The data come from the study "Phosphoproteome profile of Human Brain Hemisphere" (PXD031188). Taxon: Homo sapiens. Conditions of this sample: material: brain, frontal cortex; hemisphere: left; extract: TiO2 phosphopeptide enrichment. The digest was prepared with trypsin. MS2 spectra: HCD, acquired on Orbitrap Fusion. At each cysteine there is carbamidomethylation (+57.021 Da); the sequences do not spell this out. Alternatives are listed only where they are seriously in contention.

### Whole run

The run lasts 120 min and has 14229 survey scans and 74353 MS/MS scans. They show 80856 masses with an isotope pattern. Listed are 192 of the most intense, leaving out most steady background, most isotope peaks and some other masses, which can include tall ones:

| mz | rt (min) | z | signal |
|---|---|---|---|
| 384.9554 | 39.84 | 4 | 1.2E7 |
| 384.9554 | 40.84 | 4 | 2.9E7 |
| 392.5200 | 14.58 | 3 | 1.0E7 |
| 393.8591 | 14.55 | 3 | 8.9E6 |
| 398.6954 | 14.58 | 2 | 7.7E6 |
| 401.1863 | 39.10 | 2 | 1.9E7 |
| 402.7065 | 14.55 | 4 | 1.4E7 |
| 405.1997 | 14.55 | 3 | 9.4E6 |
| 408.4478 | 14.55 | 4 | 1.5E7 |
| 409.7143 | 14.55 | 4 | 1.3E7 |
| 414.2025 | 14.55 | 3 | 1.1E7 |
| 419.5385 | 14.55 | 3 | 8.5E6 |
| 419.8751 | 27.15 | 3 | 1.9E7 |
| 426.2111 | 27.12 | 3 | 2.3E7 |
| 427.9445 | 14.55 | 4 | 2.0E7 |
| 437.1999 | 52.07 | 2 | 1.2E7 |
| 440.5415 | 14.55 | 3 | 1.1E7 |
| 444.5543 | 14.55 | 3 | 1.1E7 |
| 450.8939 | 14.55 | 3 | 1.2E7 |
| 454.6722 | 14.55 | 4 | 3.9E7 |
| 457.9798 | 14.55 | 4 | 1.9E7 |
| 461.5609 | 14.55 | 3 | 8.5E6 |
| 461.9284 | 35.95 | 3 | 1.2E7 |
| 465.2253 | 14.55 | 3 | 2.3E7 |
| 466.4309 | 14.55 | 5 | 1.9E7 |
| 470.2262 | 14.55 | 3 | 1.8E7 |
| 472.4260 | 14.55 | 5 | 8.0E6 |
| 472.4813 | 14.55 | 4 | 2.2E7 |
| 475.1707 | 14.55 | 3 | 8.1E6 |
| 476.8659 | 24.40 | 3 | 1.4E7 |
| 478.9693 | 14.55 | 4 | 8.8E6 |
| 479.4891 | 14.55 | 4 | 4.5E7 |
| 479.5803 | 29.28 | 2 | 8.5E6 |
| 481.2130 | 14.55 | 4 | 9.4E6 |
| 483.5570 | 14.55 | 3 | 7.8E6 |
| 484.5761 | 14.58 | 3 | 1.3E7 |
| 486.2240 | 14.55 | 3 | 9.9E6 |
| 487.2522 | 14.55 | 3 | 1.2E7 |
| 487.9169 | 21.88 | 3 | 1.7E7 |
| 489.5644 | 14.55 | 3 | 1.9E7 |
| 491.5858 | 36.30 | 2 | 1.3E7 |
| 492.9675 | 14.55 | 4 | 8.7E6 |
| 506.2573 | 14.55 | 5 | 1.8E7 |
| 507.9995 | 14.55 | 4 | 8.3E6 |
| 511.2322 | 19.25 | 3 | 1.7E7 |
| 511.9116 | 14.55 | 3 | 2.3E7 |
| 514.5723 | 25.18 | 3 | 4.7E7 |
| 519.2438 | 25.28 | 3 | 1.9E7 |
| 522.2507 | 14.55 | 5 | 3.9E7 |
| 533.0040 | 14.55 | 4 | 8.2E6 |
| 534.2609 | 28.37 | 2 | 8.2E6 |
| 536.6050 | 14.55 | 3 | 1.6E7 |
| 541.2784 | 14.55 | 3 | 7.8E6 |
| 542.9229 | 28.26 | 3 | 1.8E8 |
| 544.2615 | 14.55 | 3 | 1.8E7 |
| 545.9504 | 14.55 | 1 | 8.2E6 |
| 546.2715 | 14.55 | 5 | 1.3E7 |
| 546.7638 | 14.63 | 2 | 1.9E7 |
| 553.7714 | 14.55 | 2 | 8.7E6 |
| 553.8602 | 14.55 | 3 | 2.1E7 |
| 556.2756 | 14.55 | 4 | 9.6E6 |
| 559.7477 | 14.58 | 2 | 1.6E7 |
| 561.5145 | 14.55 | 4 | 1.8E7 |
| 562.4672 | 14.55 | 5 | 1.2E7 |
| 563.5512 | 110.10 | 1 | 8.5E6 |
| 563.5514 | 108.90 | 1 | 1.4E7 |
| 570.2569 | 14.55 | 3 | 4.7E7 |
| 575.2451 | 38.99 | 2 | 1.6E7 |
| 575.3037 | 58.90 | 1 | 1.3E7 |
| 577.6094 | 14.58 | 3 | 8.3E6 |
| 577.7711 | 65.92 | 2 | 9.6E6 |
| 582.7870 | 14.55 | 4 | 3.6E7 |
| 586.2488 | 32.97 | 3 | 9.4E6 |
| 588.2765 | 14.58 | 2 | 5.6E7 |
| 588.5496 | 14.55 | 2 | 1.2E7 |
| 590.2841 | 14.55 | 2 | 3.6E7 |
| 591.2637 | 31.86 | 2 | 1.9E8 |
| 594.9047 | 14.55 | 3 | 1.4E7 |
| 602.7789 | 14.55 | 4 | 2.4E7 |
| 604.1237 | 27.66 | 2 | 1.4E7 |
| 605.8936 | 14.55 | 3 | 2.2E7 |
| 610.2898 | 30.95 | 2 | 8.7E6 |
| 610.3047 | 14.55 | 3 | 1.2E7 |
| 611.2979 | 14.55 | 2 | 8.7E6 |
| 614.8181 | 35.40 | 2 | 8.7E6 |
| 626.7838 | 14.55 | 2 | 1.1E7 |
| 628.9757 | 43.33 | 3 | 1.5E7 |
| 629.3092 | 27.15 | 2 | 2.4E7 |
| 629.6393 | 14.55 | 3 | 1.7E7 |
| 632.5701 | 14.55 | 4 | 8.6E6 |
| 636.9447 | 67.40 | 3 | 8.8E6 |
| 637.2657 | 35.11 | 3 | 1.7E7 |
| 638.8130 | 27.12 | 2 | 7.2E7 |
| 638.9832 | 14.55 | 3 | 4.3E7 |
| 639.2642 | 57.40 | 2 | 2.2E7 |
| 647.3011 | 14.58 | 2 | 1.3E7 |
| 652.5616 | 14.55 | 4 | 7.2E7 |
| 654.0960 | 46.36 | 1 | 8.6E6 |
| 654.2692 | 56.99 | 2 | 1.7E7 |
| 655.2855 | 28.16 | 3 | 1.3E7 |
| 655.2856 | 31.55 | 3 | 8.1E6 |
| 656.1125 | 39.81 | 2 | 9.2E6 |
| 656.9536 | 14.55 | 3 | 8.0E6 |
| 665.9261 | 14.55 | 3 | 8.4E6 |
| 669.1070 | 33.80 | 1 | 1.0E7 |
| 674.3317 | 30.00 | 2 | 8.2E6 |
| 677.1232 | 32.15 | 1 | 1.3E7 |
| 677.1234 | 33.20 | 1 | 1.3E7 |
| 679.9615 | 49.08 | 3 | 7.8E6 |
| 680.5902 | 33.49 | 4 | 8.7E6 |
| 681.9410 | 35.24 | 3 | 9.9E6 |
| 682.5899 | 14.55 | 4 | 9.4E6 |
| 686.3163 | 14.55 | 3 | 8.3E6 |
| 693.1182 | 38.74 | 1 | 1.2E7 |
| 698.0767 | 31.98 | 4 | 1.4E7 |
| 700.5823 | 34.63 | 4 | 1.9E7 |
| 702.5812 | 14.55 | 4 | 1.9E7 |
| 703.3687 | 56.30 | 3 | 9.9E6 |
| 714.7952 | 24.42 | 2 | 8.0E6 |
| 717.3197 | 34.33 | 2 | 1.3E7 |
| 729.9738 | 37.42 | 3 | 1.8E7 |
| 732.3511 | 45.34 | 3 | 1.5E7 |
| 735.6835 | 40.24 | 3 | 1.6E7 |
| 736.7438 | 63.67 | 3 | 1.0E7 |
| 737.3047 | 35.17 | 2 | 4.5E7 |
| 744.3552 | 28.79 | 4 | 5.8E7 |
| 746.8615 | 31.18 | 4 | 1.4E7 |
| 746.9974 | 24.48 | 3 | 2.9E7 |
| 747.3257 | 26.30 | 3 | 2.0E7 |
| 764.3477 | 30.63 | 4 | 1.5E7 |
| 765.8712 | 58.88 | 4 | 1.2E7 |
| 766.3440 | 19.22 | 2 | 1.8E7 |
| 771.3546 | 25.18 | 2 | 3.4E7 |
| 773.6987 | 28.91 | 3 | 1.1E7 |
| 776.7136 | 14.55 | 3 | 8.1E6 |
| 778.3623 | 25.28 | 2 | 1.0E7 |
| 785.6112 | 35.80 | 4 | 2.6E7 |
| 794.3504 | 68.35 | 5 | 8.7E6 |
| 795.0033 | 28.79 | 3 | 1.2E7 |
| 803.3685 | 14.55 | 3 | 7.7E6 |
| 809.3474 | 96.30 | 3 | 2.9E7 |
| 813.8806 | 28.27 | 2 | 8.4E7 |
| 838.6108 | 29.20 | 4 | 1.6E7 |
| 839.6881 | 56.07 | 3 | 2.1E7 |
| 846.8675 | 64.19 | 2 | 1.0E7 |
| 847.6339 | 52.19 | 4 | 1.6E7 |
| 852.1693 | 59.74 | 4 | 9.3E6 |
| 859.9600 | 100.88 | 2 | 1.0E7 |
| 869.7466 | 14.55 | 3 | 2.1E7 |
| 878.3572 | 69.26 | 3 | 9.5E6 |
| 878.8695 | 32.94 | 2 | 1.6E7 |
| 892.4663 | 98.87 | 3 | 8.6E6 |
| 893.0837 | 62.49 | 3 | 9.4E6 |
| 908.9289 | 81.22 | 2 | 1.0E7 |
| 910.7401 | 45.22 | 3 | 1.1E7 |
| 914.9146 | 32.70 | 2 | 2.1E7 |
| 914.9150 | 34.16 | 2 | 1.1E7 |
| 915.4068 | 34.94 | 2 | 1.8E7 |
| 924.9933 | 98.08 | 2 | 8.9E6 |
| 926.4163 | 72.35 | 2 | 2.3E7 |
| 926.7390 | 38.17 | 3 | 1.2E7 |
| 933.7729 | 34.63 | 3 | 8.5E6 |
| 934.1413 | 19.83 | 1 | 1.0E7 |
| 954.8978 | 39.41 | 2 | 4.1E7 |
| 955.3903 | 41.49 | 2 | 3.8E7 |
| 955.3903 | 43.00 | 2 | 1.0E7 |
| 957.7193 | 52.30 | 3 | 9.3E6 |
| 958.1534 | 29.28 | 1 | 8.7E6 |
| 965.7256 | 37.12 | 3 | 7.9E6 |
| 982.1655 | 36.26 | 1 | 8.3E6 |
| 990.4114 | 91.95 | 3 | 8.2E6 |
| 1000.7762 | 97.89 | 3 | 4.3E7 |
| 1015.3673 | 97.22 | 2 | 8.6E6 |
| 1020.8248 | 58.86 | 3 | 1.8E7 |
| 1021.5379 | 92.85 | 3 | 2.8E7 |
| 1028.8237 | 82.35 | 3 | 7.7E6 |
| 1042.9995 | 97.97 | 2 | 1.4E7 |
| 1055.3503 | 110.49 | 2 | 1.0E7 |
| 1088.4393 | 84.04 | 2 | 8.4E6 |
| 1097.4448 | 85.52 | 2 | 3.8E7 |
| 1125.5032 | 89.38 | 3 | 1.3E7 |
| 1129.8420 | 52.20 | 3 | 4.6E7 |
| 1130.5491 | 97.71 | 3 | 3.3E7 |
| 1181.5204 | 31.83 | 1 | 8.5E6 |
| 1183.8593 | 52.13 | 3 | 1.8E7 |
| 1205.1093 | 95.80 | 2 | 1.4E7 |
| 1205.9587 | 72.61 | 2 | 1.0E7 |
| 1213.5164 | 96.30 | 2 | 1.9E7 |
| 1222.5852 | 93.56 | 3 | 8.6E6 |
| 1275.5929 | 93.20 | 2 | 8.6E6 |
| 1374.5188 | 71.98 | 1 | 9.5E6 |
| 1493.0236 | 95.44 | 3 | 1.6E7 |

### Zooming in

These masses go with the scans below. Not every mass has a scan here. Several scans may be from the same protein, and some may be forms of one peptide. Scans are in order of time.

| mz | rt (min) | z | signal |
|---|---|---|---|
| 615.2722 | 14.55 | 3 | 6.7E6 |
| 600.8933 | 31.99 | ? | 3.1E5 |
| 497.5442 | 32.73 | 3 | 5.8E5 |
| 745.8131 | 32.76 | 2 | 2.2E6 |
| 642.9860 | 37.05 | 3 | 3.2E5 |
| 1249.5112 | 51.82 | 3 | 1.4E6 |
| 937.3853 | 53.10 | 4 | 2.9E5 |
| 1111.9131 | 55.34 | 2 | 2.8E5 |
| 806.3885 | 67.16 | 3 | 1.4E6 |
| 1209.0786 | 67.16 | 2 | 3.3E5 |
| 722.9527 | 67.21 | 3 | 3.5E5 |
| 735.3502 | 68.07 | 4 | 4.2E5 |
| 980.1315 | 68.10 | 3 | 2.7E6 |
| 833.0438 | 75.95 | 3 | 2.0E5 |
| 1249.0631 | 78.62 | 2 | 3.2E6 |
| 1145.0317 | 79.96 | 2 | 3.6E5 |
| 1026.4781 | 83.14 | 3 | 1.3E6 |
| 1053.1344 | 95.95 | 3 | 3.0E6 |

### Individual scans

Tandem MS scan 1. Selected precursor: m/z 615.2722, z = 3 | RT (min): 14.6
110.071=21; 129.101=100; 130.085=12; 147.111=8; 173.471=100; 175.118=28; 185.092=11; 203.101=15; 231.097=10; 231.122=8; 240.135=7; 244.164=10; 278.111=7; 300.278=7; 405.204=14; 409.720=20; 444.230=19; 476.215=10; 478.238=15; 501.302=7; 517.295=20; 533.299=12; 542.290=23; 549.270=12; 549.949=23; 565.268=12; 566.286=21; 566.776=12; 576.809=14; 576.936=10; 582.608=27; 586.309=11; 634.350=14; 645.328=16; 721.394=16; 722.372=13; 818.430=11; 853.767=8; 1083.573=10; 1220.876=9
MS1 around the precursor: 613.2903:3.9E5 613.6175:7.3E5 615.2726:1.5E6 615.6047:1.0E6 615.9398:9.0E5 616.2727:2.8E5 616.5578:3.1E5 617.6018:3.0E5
Best candidate: TEKHS(ph)PVS(ph)PSTKTER
ID confidence: 0.95
Identified fragments: 175.118 y1; 582.608 precursor-H3PO4³⁺; 542.290 y10-H3PO4²⁺; 110.071 immonium H; 409.720 y7²⁺; 444.230 y8-H3PO4²⁺; 721.394 y6; 478.238 b4-H2O; 203.101 a2; 634.350 y5; 405.204 y3; 533.299 y4; 565.268 b5-H3PO4; 818.430 y7; 1083.573 y10-H3PO4; 231.097 b2

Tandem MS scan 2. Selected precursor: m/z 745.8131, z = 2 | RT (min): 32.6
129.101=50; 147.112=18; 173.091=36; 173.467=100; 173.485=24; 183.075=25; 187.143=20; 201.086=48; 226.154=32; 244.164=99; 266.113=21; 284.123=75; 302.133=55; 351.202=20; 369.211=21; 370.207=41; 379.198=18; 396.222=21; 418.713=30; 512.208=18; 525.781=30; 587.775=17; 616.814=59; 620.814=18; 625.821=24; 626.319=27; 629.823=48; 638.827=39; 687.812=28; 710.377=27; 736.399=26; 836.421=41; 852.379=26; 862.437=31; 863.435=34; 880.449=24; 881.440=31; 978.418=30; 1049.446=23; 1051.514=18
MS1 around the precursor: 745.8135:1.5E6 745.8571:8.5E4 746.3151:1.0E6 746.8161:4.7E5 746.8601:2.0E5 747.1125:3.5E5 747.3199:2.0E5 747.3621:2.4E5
Best candidate: EATLGS(ph)PKDTS(ph)PK
ID confidence: 0.90
Close rivals: EATLGS(ph)PKDT(ph)SPK, 0.05
Identified fragments (top candidate): 244.164 y2; 284.123 b3-H2O; 302.133 b3; 129.101 y1-H2O; 201.086 b2; 173.091 a2; 226.154 y2-H2O; 978.418 y9-H3PO4; 852.379 y7; 183.075 b2-H2O; 512.208 y4; 147.112 y1

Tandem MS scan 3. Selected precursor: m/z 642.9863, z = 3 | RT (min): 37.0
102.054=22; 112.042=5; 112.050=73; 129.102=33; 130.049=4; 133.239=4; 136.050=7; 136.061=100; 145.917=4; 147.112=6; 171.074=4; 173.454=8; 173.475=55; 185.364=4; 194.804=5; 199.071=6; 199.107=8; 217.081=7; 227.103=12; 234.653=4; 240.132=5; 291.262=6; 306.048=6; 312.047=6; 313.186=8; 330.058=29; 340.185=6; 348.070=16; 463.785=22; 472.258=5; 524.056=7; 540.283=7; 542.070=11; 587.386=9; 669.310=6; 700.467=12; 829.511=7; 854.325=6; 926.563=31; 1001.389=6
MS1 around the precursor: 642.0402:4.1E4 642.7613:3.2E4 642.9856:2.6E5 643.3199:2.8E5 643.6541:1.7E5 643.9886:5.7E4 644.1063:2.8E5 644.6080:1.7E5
Best candidate: KVSS(ph)SSESEPELAQLKK
ID confidence: 0.20
Close rivals: KVSSS(ph)SESEPELAQLKK, 0.20; KVS(ph)SSSESEPELAQLKK, 0.20; KVSSSS(ph)ESEPELAQLKK, 0.15; other, 0.25
Identified fragments (top candidate): 129.102 y1-H2O; 926.563 y8; 463.785 y8²⁺; 102.054 immonium E; 700.467 y6; 587.386 y5; 829.511 y7; 854.325 b8-H2O; 147.112 y1

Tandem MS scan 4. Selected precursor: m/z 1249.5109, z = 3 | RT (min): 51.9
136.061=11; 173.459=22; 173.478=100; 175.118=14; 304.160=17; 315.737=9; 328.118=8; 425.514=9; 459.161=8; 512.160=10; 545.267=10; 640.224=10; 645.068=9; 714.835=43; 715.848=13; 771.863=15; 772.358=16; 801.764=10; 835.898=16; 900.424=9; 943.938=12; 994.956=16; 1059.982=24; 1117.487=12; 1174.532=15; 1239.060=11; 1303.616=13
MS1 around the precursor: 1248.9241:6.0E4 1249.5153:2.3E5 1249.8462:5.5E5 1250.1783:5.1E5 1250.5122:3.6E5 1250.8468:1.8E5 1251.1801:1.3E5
Best candidate: ESES(ph)DQEQEEEIDMTSEKNPQDEQERIEER
ID confidence: 0.45
Close rivals: ES(ph)ESDQEQEEEIDMTSEKNPQDEQERIEER, 0.40
Identified fragments (top candidate): 714.835 y11²⁺; 1059.982 y17²⁺; 304.160 y2; 772.358 y12²⁺ isotope; 835.898 y13²⁺; 771.863 y12²⁺; 175.118 y1; 1117.487 y18²⁺; 943.938 y15²⁺; 900.424 y14²⁺

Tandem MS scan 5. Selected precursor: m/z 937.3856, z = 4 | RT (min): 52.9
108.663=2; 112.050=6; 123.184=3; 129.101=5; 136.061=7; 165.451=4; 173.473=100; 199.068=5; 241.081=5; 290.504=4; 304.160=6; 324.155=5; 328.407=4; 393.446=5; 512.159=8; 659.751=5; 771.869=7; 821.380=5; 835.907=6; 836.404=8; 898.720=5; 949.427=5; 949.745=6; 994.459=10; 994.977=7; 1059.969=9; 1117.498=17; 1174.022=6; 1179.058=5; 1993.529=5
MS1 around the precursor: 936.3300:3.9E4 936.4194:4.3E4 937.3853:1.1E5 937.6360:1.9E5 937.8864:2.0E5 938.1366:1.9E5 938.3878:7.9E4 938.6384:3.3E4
Best candidate: ES(ph)ESDQEQEEEIDMTSEKNPQDEQERIEER
ID confidence: 0.55
Close rivals: ESES(ph)DQEQEEEIDMTSEKNPQDEQERIEER, 0.35
Identified fragments (top candidate): 1117.498 y18²⁺; 994.459 y16²⁺; 1059.969 y17²⁺; 836.404 y13²⁺ isotope; 771.869 y12²⁺; 1174.022 y19²⁺; 304.160 y2; 835.907 y13²⁺; 199.068 b2-H3PO4

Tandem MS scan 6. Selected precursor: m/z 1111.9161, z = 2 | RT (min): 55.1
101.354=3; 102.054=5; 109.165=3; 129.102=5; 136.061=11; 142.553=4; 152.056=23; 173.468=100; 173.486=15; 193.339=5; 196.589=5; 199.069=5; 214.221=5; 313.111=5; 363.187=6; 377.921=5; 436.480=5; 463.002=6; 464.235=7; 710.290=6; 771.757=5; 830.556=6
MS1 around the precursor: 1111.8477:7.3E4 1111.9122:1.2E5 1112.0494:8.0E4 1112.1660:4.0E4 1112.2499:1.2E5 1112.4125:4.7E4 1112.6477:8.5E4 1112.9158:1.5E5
Best candidate: ES(ph)ESDQEQEEEIDMTSEK
ID confidence: 0.35
Close rivals: ESES(ph)DQEQEEEIDMTSEK, 0.20; other, 0.45
Identified fragments (top candidate): 464.235 y4; 363.187 y3; 710.290 y6; 102.054 a1; 129.102 y1-H2O; 199.069 b2-H3PO4

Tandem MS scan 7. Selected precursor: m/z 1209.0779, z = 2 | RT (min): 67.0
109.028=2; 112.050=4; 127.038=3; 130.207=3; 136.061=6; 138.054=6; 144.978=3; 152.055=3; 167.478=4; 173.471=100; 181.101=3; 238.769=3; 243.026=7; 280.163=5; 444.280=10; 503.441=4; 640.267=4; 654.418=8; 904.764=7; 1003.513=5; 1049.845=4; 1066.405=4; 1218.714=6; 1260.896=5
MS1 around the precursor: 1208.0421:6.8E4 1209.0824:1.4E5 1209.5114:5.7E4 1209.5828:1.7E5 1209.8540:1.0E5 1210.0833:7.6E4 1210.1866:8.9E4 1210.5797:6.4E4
Best candidate: KGSSEES(ph)LGEDPGLAPEPLPTVK
ID confidence: 0.20
Close rivals: KGSS(ph)EESLGEDPGLAPEPLPTVK, 0.20; KGS(ph)SEESLGEDPGLAPEPLPTVK, 0.20; other, 0.40
Identified fragments (top candidate): 444.280 y4; 654.418 y6; 1218.714 y12; 1066.405 b10-H2O

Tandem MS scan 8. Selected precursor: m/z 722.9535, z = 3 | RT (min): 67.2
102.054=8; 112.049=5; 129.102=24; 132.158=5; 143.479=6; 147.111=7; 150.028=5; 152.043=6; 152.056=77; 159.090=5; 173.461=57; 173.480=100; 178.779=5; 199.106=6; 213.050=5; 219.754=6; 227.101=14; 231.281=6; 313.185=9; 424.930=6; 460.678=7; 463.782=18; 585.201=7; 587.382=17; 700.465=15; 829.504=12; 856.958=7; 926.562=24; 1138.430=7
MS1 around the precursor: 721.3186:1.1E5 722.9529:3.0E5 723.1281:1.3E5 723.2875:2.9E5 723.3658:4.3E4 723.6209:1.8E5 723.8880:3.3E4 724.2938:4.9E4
Best candidate: KVSS(ph)S(ph)S(ph)ES(ph)EPELAQLKK
ID confidence: 0.20
Close rivals: KVS(ph)S(ph)SS(ph)ES(ph)EPELAQLKK, 0.20; KVS(ph)S(ph)S(ph)SES(ph)EPELAQLKK, 0.15; KVS(ph)SS(ph)S(ph)ES(ph)EPELAQLKK, 0.15; other, 0.30
Identified fragments (top candidate): 129.102 y1-H2O; 926.562 y8; 463.782 y8²⁺; 587.382 y5; 700.465 y6; 829.504 y7; 102.054 immonium E; 147.111 y1

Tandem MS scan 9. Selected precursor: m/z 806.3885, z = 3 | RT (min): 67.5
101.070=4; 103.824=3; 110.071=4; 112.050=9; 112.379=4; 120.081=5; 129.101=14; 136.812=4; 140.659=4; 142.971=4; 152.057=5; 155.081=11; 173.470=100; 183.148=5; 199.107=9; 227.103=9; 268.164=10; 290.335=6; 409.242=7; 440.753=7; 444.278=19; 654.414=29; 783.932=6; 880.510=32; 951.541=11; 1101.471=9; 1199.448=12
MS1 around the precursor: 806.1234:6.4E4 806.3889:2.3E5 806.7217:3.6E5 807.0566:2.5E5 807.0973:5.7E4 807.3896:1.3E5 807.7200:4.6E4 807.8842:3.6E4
Best candidate: KGS(ph)SEESLGEDPGLAPEPLPTVK
ID confidence: 0.20
Close rivals: KGSSEES(ph)LGEDPGLAPEPLPTVK, 0.20; KGSS(ph)EESLGEDPGLAPEPLPTVK, 0.20; other, 0.40
Identified fragments (top candidate): 880.510 y8; 654.414 y6; 444.278 y4; 129.101 y1-H2O; 1199.448 b11; 951.541 y9; 268.164 internal-PGL; 1101.471 b11-H3PO4; 440.753 y8²⁺; 409.242 internal-PLPT

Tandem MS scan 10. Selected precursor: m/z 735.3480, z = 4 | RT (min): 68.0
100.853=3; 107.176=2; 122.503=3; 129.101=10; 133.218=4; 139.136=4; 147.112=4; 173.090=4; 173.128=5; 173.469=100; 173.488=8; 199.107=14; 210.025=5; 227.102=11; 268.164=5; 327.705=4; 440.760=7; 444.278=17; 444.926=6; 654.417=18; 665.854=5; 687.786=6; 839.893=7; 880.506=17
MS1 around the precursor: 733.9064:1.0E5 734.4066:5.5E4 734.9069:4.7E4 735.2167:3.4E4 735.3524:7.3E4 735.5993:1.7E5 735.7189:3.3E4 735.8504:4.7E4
Best candidate: AELKKGS(ph)SEES(ph)LGEDPGLAPEPLPTVK
ID confidence: 0.20
Close rivals: AELKKGSS(ph)EES(ph)LGEDPGLAPEPLPTVK, 0.20; AELKKGS(ph)S(ph)EESLGEDPGLAPEPLPTVK, 0.15; other, 0.45
Identified fragments (top candidate): 654.417 y6; 444.278 y4; 880.506 y8; 129.101 y1-H2O; 440.760 y8²⁺; 268.164 internal-PGL; 327.705 y6²⁺; 173.090 a2; 147.112 y1

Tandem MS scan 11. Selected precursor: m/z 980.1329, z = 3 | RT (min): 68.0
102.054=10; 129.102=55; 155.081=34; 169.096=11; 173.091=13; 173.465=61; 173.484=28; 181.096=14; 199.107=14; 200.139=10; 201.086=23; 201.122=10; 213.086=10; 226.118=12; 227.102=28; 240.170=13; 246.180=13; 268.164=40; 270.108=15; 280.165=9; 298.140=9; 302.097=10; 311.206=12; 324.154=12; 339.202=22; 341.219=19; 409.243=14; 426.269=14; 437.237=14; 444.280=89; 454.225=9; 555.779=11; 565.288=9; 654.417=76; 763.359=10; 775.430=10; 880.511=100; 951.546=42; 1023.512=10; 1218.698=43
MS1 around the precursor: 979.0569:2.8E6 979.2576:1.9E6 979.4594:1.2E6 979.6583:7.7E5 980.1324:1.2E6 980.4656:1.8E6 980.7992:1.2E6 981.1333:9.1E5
Best candidate: AELKKGS(ph)SEES(ph)LGEDPGLAPEPLPTVK
ID confidence: 0.35
Close rivals: AELKKGSS(ph)EES(ph)LGEDPGLAPEPLPTVK, 0.30; AELKKGS(ph)S(ph)EESLGEDPGLAPEPLPTVK, 0.25
Identified fragments (top candidate): 880.511 y8; 444.280 y4; 654.417 y6; 129.102 y1-H2O; 1218.698 y12; 951.546 y9; 268.164 internal-PGL; 155.081 internal-PG; 227.102 internal-PE; 201.086 b2; 339.202 internal-PGLA; 270.108 internal-DPG; 409.243 internal-PLPT; 426.269 y4-H2O; 181.096 internal-PT-H2O; 199.107 internal-PT; 437.237 internal-PEPL; 173.091 a2; 246.180 y2; 324.154 internal-PEP; 169.096 internal-AP; 102.054 immonium E; 213.086 internal-DP; 201.122 internal-TV; 302.097 internal-GED; 298.140 internal-APE

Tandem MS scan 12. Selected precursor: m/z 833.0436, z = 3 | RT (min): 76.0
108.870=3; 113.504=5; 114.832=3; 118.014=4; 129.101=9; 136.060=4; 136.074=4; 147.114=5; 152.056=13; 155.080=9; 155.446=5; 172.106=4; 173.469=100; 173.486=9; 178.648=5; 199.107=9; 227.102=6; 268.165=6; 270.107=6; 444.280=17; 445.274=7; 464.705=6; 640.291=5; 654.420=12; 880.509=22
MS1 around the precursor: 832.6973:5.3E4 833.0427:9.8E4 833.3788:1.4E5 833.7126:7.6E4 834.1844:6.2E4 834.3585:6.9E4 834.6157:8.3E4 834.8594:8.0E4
Best candidate: KGS(ph)SEES(ph)LGEDPGLAPEPLPTVK
ID confidence: 0.20
Close rivals: KGS(ph)S(ph)EESLGEDPGLAPEPLPTVK, 0.20; KGSS(ph)EES(ph)LGEDPGLAPEPLPTVK, 0.20; other, 0.40
Identified fragments (top candidate): 880.509 y8; 444.280 y4; 654.420 y6; 129.101 y1-H2O; 147.114 y1

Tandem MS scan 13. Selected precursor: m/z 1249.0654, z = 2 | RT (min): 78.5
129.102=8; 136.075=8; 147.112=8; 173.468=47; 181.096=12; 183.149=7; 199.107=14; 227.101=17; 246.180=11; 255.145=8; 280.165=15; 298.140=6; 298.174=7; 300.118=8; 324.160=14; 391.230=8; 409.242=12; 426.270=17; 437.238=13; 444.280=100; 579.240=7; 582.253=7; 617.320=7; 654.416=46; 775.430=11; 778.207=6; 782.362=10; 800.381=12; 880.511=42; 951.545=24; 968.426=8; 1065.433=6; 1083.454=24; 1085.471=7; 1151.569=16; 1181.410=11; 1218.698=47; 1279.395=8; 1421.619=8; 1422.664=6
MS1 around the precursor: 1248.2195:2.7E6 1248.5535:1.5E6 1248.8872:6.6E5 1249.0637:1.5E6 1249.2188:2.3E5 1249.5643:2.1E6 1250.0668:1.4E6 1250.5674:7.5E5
Best candidate: KGS(ph)S(ph)EESLGEDPGLAPEPLPTVK
ID confidence: 0.65
Close rivals: KGS(ph)SEES(ph)LGEDPGLAPEPLPTVK, 0.15; KGSS(ph)EES(ph)LGEDPGLAPEPLPTVK, 0.10
Identified fragments (top candidate): 444.280 y4; 1218.698 y12; 654.416 y6; 880.511 y8; 951.545 y9; 227.101 internal-PE; 426.270 y4-H2O; 280.165 internal-PTV-H2O; 199.107 internal-PT; 437.238 internal-PEPL; 409.242 internal-PLPT; 181.096 internal-PT-H2O; 246.180 y2; 129.102 y1-H2O; 1279.395 b11; 255.145 b3-H3PO4; 147.112 y1; 298.174 internal-PTV; 778.207 b6; 298.140 internal-APE

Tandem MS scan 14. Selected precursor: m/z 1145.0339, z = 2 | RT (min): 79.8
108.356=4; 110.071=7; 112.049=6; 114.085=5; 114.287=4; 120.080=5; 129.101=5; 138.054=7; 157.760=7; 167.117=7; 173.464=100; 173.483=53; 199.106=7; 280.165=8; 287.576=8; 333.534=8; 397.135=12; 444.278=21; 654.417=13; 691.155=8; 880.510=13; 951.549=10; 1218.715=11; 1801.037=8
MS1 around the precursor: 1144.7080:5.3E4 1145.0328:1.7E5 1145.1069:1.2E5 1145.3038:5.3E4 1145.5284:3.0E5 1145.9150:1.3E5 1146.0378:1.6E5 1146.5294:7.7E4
Best candidate: GSSEES(ph)LGEDPGLAPEPLPTVK
ID confidence: 0.30
Close rivals: GSS(ph)EESLGEDPGLAPEPLPTVK, 0.15; GS(ph)SEESLGEDPGLAPEPLPTVK, 0.15; other, 0.40
Identified fragments (top candidate): 444.278 y4; 654.417 y6; 880.510 y8; 1218.715 y12; 951.549 y9; 129.101 y1-H2O

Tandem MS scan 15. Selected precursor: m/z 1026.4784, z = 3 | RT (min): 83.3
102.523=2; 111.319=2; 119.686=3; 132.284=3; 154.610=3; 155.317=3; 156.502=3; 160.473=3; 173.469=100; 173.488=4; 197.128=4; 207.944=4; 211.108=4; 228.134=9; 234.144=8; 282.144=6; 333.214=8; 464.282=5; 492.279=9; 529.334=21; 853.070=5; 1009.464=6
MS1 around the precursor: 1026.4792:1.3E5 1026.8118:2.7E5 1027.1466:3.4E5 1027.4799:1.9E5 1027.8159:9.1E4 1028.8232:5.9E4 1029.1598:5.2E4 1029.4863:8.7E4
Best candidate: VQPPSPLPSSMDSNSS(ph)PEEVQFQPVVSK
ID confidence: 0.25
Close rivals: VQPPS(ph)PLPSSMDSNSSPEEVQFQPVVSK, 0.20; VQPPSPLPSSMDSNS(ph)SPEEVQFQPVVSK, 0.05; other, 0.50
Identified fragments (top candidate): 529.334 y5; 228.134 b2; 492.279 internal-PPSPL; 333.214 y3; 234.144 y2; 282.144 internal-PPS; 211.108 b2-NH3

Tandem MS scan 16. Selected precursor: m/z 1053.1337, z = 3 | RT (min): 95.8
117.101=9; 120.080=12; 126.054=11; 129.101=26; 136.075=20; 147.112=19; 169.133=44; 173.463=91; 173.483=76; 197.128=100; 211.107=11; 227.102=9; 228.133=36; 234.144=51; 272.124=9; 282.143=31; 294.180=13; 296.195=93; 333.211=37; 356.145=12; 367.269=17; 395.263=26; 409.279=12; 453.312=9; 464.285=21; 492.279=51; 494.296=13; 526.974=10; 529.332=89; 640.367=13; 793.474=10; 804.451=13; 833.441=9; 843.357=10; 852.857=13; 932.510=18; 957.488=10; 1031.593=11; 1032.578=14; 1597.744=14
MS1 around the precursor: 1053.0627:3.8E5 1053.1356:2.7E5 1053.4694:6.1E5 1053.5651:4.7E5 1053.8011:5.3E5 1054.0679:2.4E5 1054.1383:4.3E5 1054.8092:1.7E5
Best candidate: VQPPS(ph)PLPSSMDSNSS(ph)PEEVQFQPVVSK
ID confidence: 0.25
Close rivals: VQPPSPLPSSMDSNS(ph)S(ph)PEEVQFQPVVSK, 0.10; VQPPS(ph)PLPSSMDSNS(ph)SPEEVQFQPVVSK, 0.10; VQPPSPLPS(ph)SMDSNSS(ph)PEEVQFQPVVSK, 0.05; other, 0.50
Identified fragments (top candidate): 296.195 internal-PVV; 529.332 y5; 234.144 y2; 333.211 y3; 228.133 b2; 129.101 y1-H2O; 147.112 y1; 932.510 y8; 640.367 y6-NH3; 804.451 y7; 356.145 internal-PEE; 120.080 immonium F; 211.107 b2-NH3; 272.124 internal-PSS

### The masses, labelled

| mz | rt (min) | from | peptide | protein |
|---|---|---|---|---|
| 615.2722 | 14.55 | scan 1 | TEKHS(ph)PVS(ph)PSTKTER | ANK2 |
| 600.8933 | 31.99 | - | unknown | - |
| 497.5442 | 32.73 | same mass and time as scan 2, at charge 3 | EATLGS(ph)PKDTS(ph)PK (site uncertain) | ANK2 |
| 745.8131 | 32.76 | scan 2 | EATLGS(ph)PKDTS(ph)PK (site uncertain) | ANK2 |
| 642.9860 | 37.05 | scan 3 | KVSS(ph)SSESEPELAQLKK (only a guess) | ANK2, if the peptide is right |
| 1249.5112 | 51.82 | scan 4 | ESES(ph)DQEQEEEIDMTSEKNPQDEQERIEER (site uncertain) | a variant or close relative of ANK2 |
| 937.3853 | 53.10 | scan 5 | ES(ph)ESDQEQEEEIDMTSEKNPQDEQERIEER (site uncertain) | a variant or close relative of ANK2 |
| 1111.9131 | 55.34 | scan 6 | ES(ph)ESDQEQEEEIDMTSEK (only a guess) | ANK2, if the peptide is right |
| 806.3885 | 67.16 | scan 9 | KGS(ph)SEESLGEDPGLAPEPLPTVK (only a guess) | ANK2, if the peptide is right |
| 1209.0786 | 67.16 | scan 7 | KGSSEES(ph)LGEDPGLAPEPLPTVK (only a guess) | ANK2, if the peptide is right |
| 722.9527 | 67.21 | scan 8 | KVSS(ph)S(ph)S(ph)ES(ph)EPELAQLKK (only a guess) | ANK2, if the peptide is right |
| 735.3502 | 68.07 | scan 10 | AELKKGS(ph)SEES(ph)LGEDPGLAPEPLPTVK (only a guess) | ANK2, if the peptide is right |
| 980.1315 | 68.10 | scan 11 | AELKKGS(ph)SEES(ph)LGEDPGLAPEPLPTVK (site uncertain) | ANK2 |
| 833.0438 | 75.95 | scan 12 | KGS(ph)SEES(ph)LGEDPGLAPEPLPTVK (only a guess) | ANK2, if the peptide is right |
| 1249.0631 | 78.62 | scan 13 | KGS(ph)S(ph)EESLGEDPGLAPEPLPTVK (site uncertain) | ANK2 |
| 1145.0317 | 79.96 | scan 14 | GSSEES(ph)LGEDPGLAPEPLPTVK (only a guess) | ANK2, if the peptide is right |
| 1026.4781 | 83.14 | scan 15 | VQPPSPLPSSMDSNSS(ph)PEEVQFQPVVSK (only a guess) | ANK2, if the peptide is right |
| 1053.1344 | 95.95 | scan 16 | VQPPS(ph)PLPSSMDSNSS(ph)PEEVQFQPVVSK (only a guess) | ANK2, if the peptide is right |

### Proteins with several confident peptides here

- Scans 1, 2, 4, 5, 11 and 13: 5 peptides of Ankyrin-2 (ANK2, Q01484) or of its close relatives. Scans 3, 6, 7, 8, 9, 10, 12, 14, 15 and 16 may belong here too.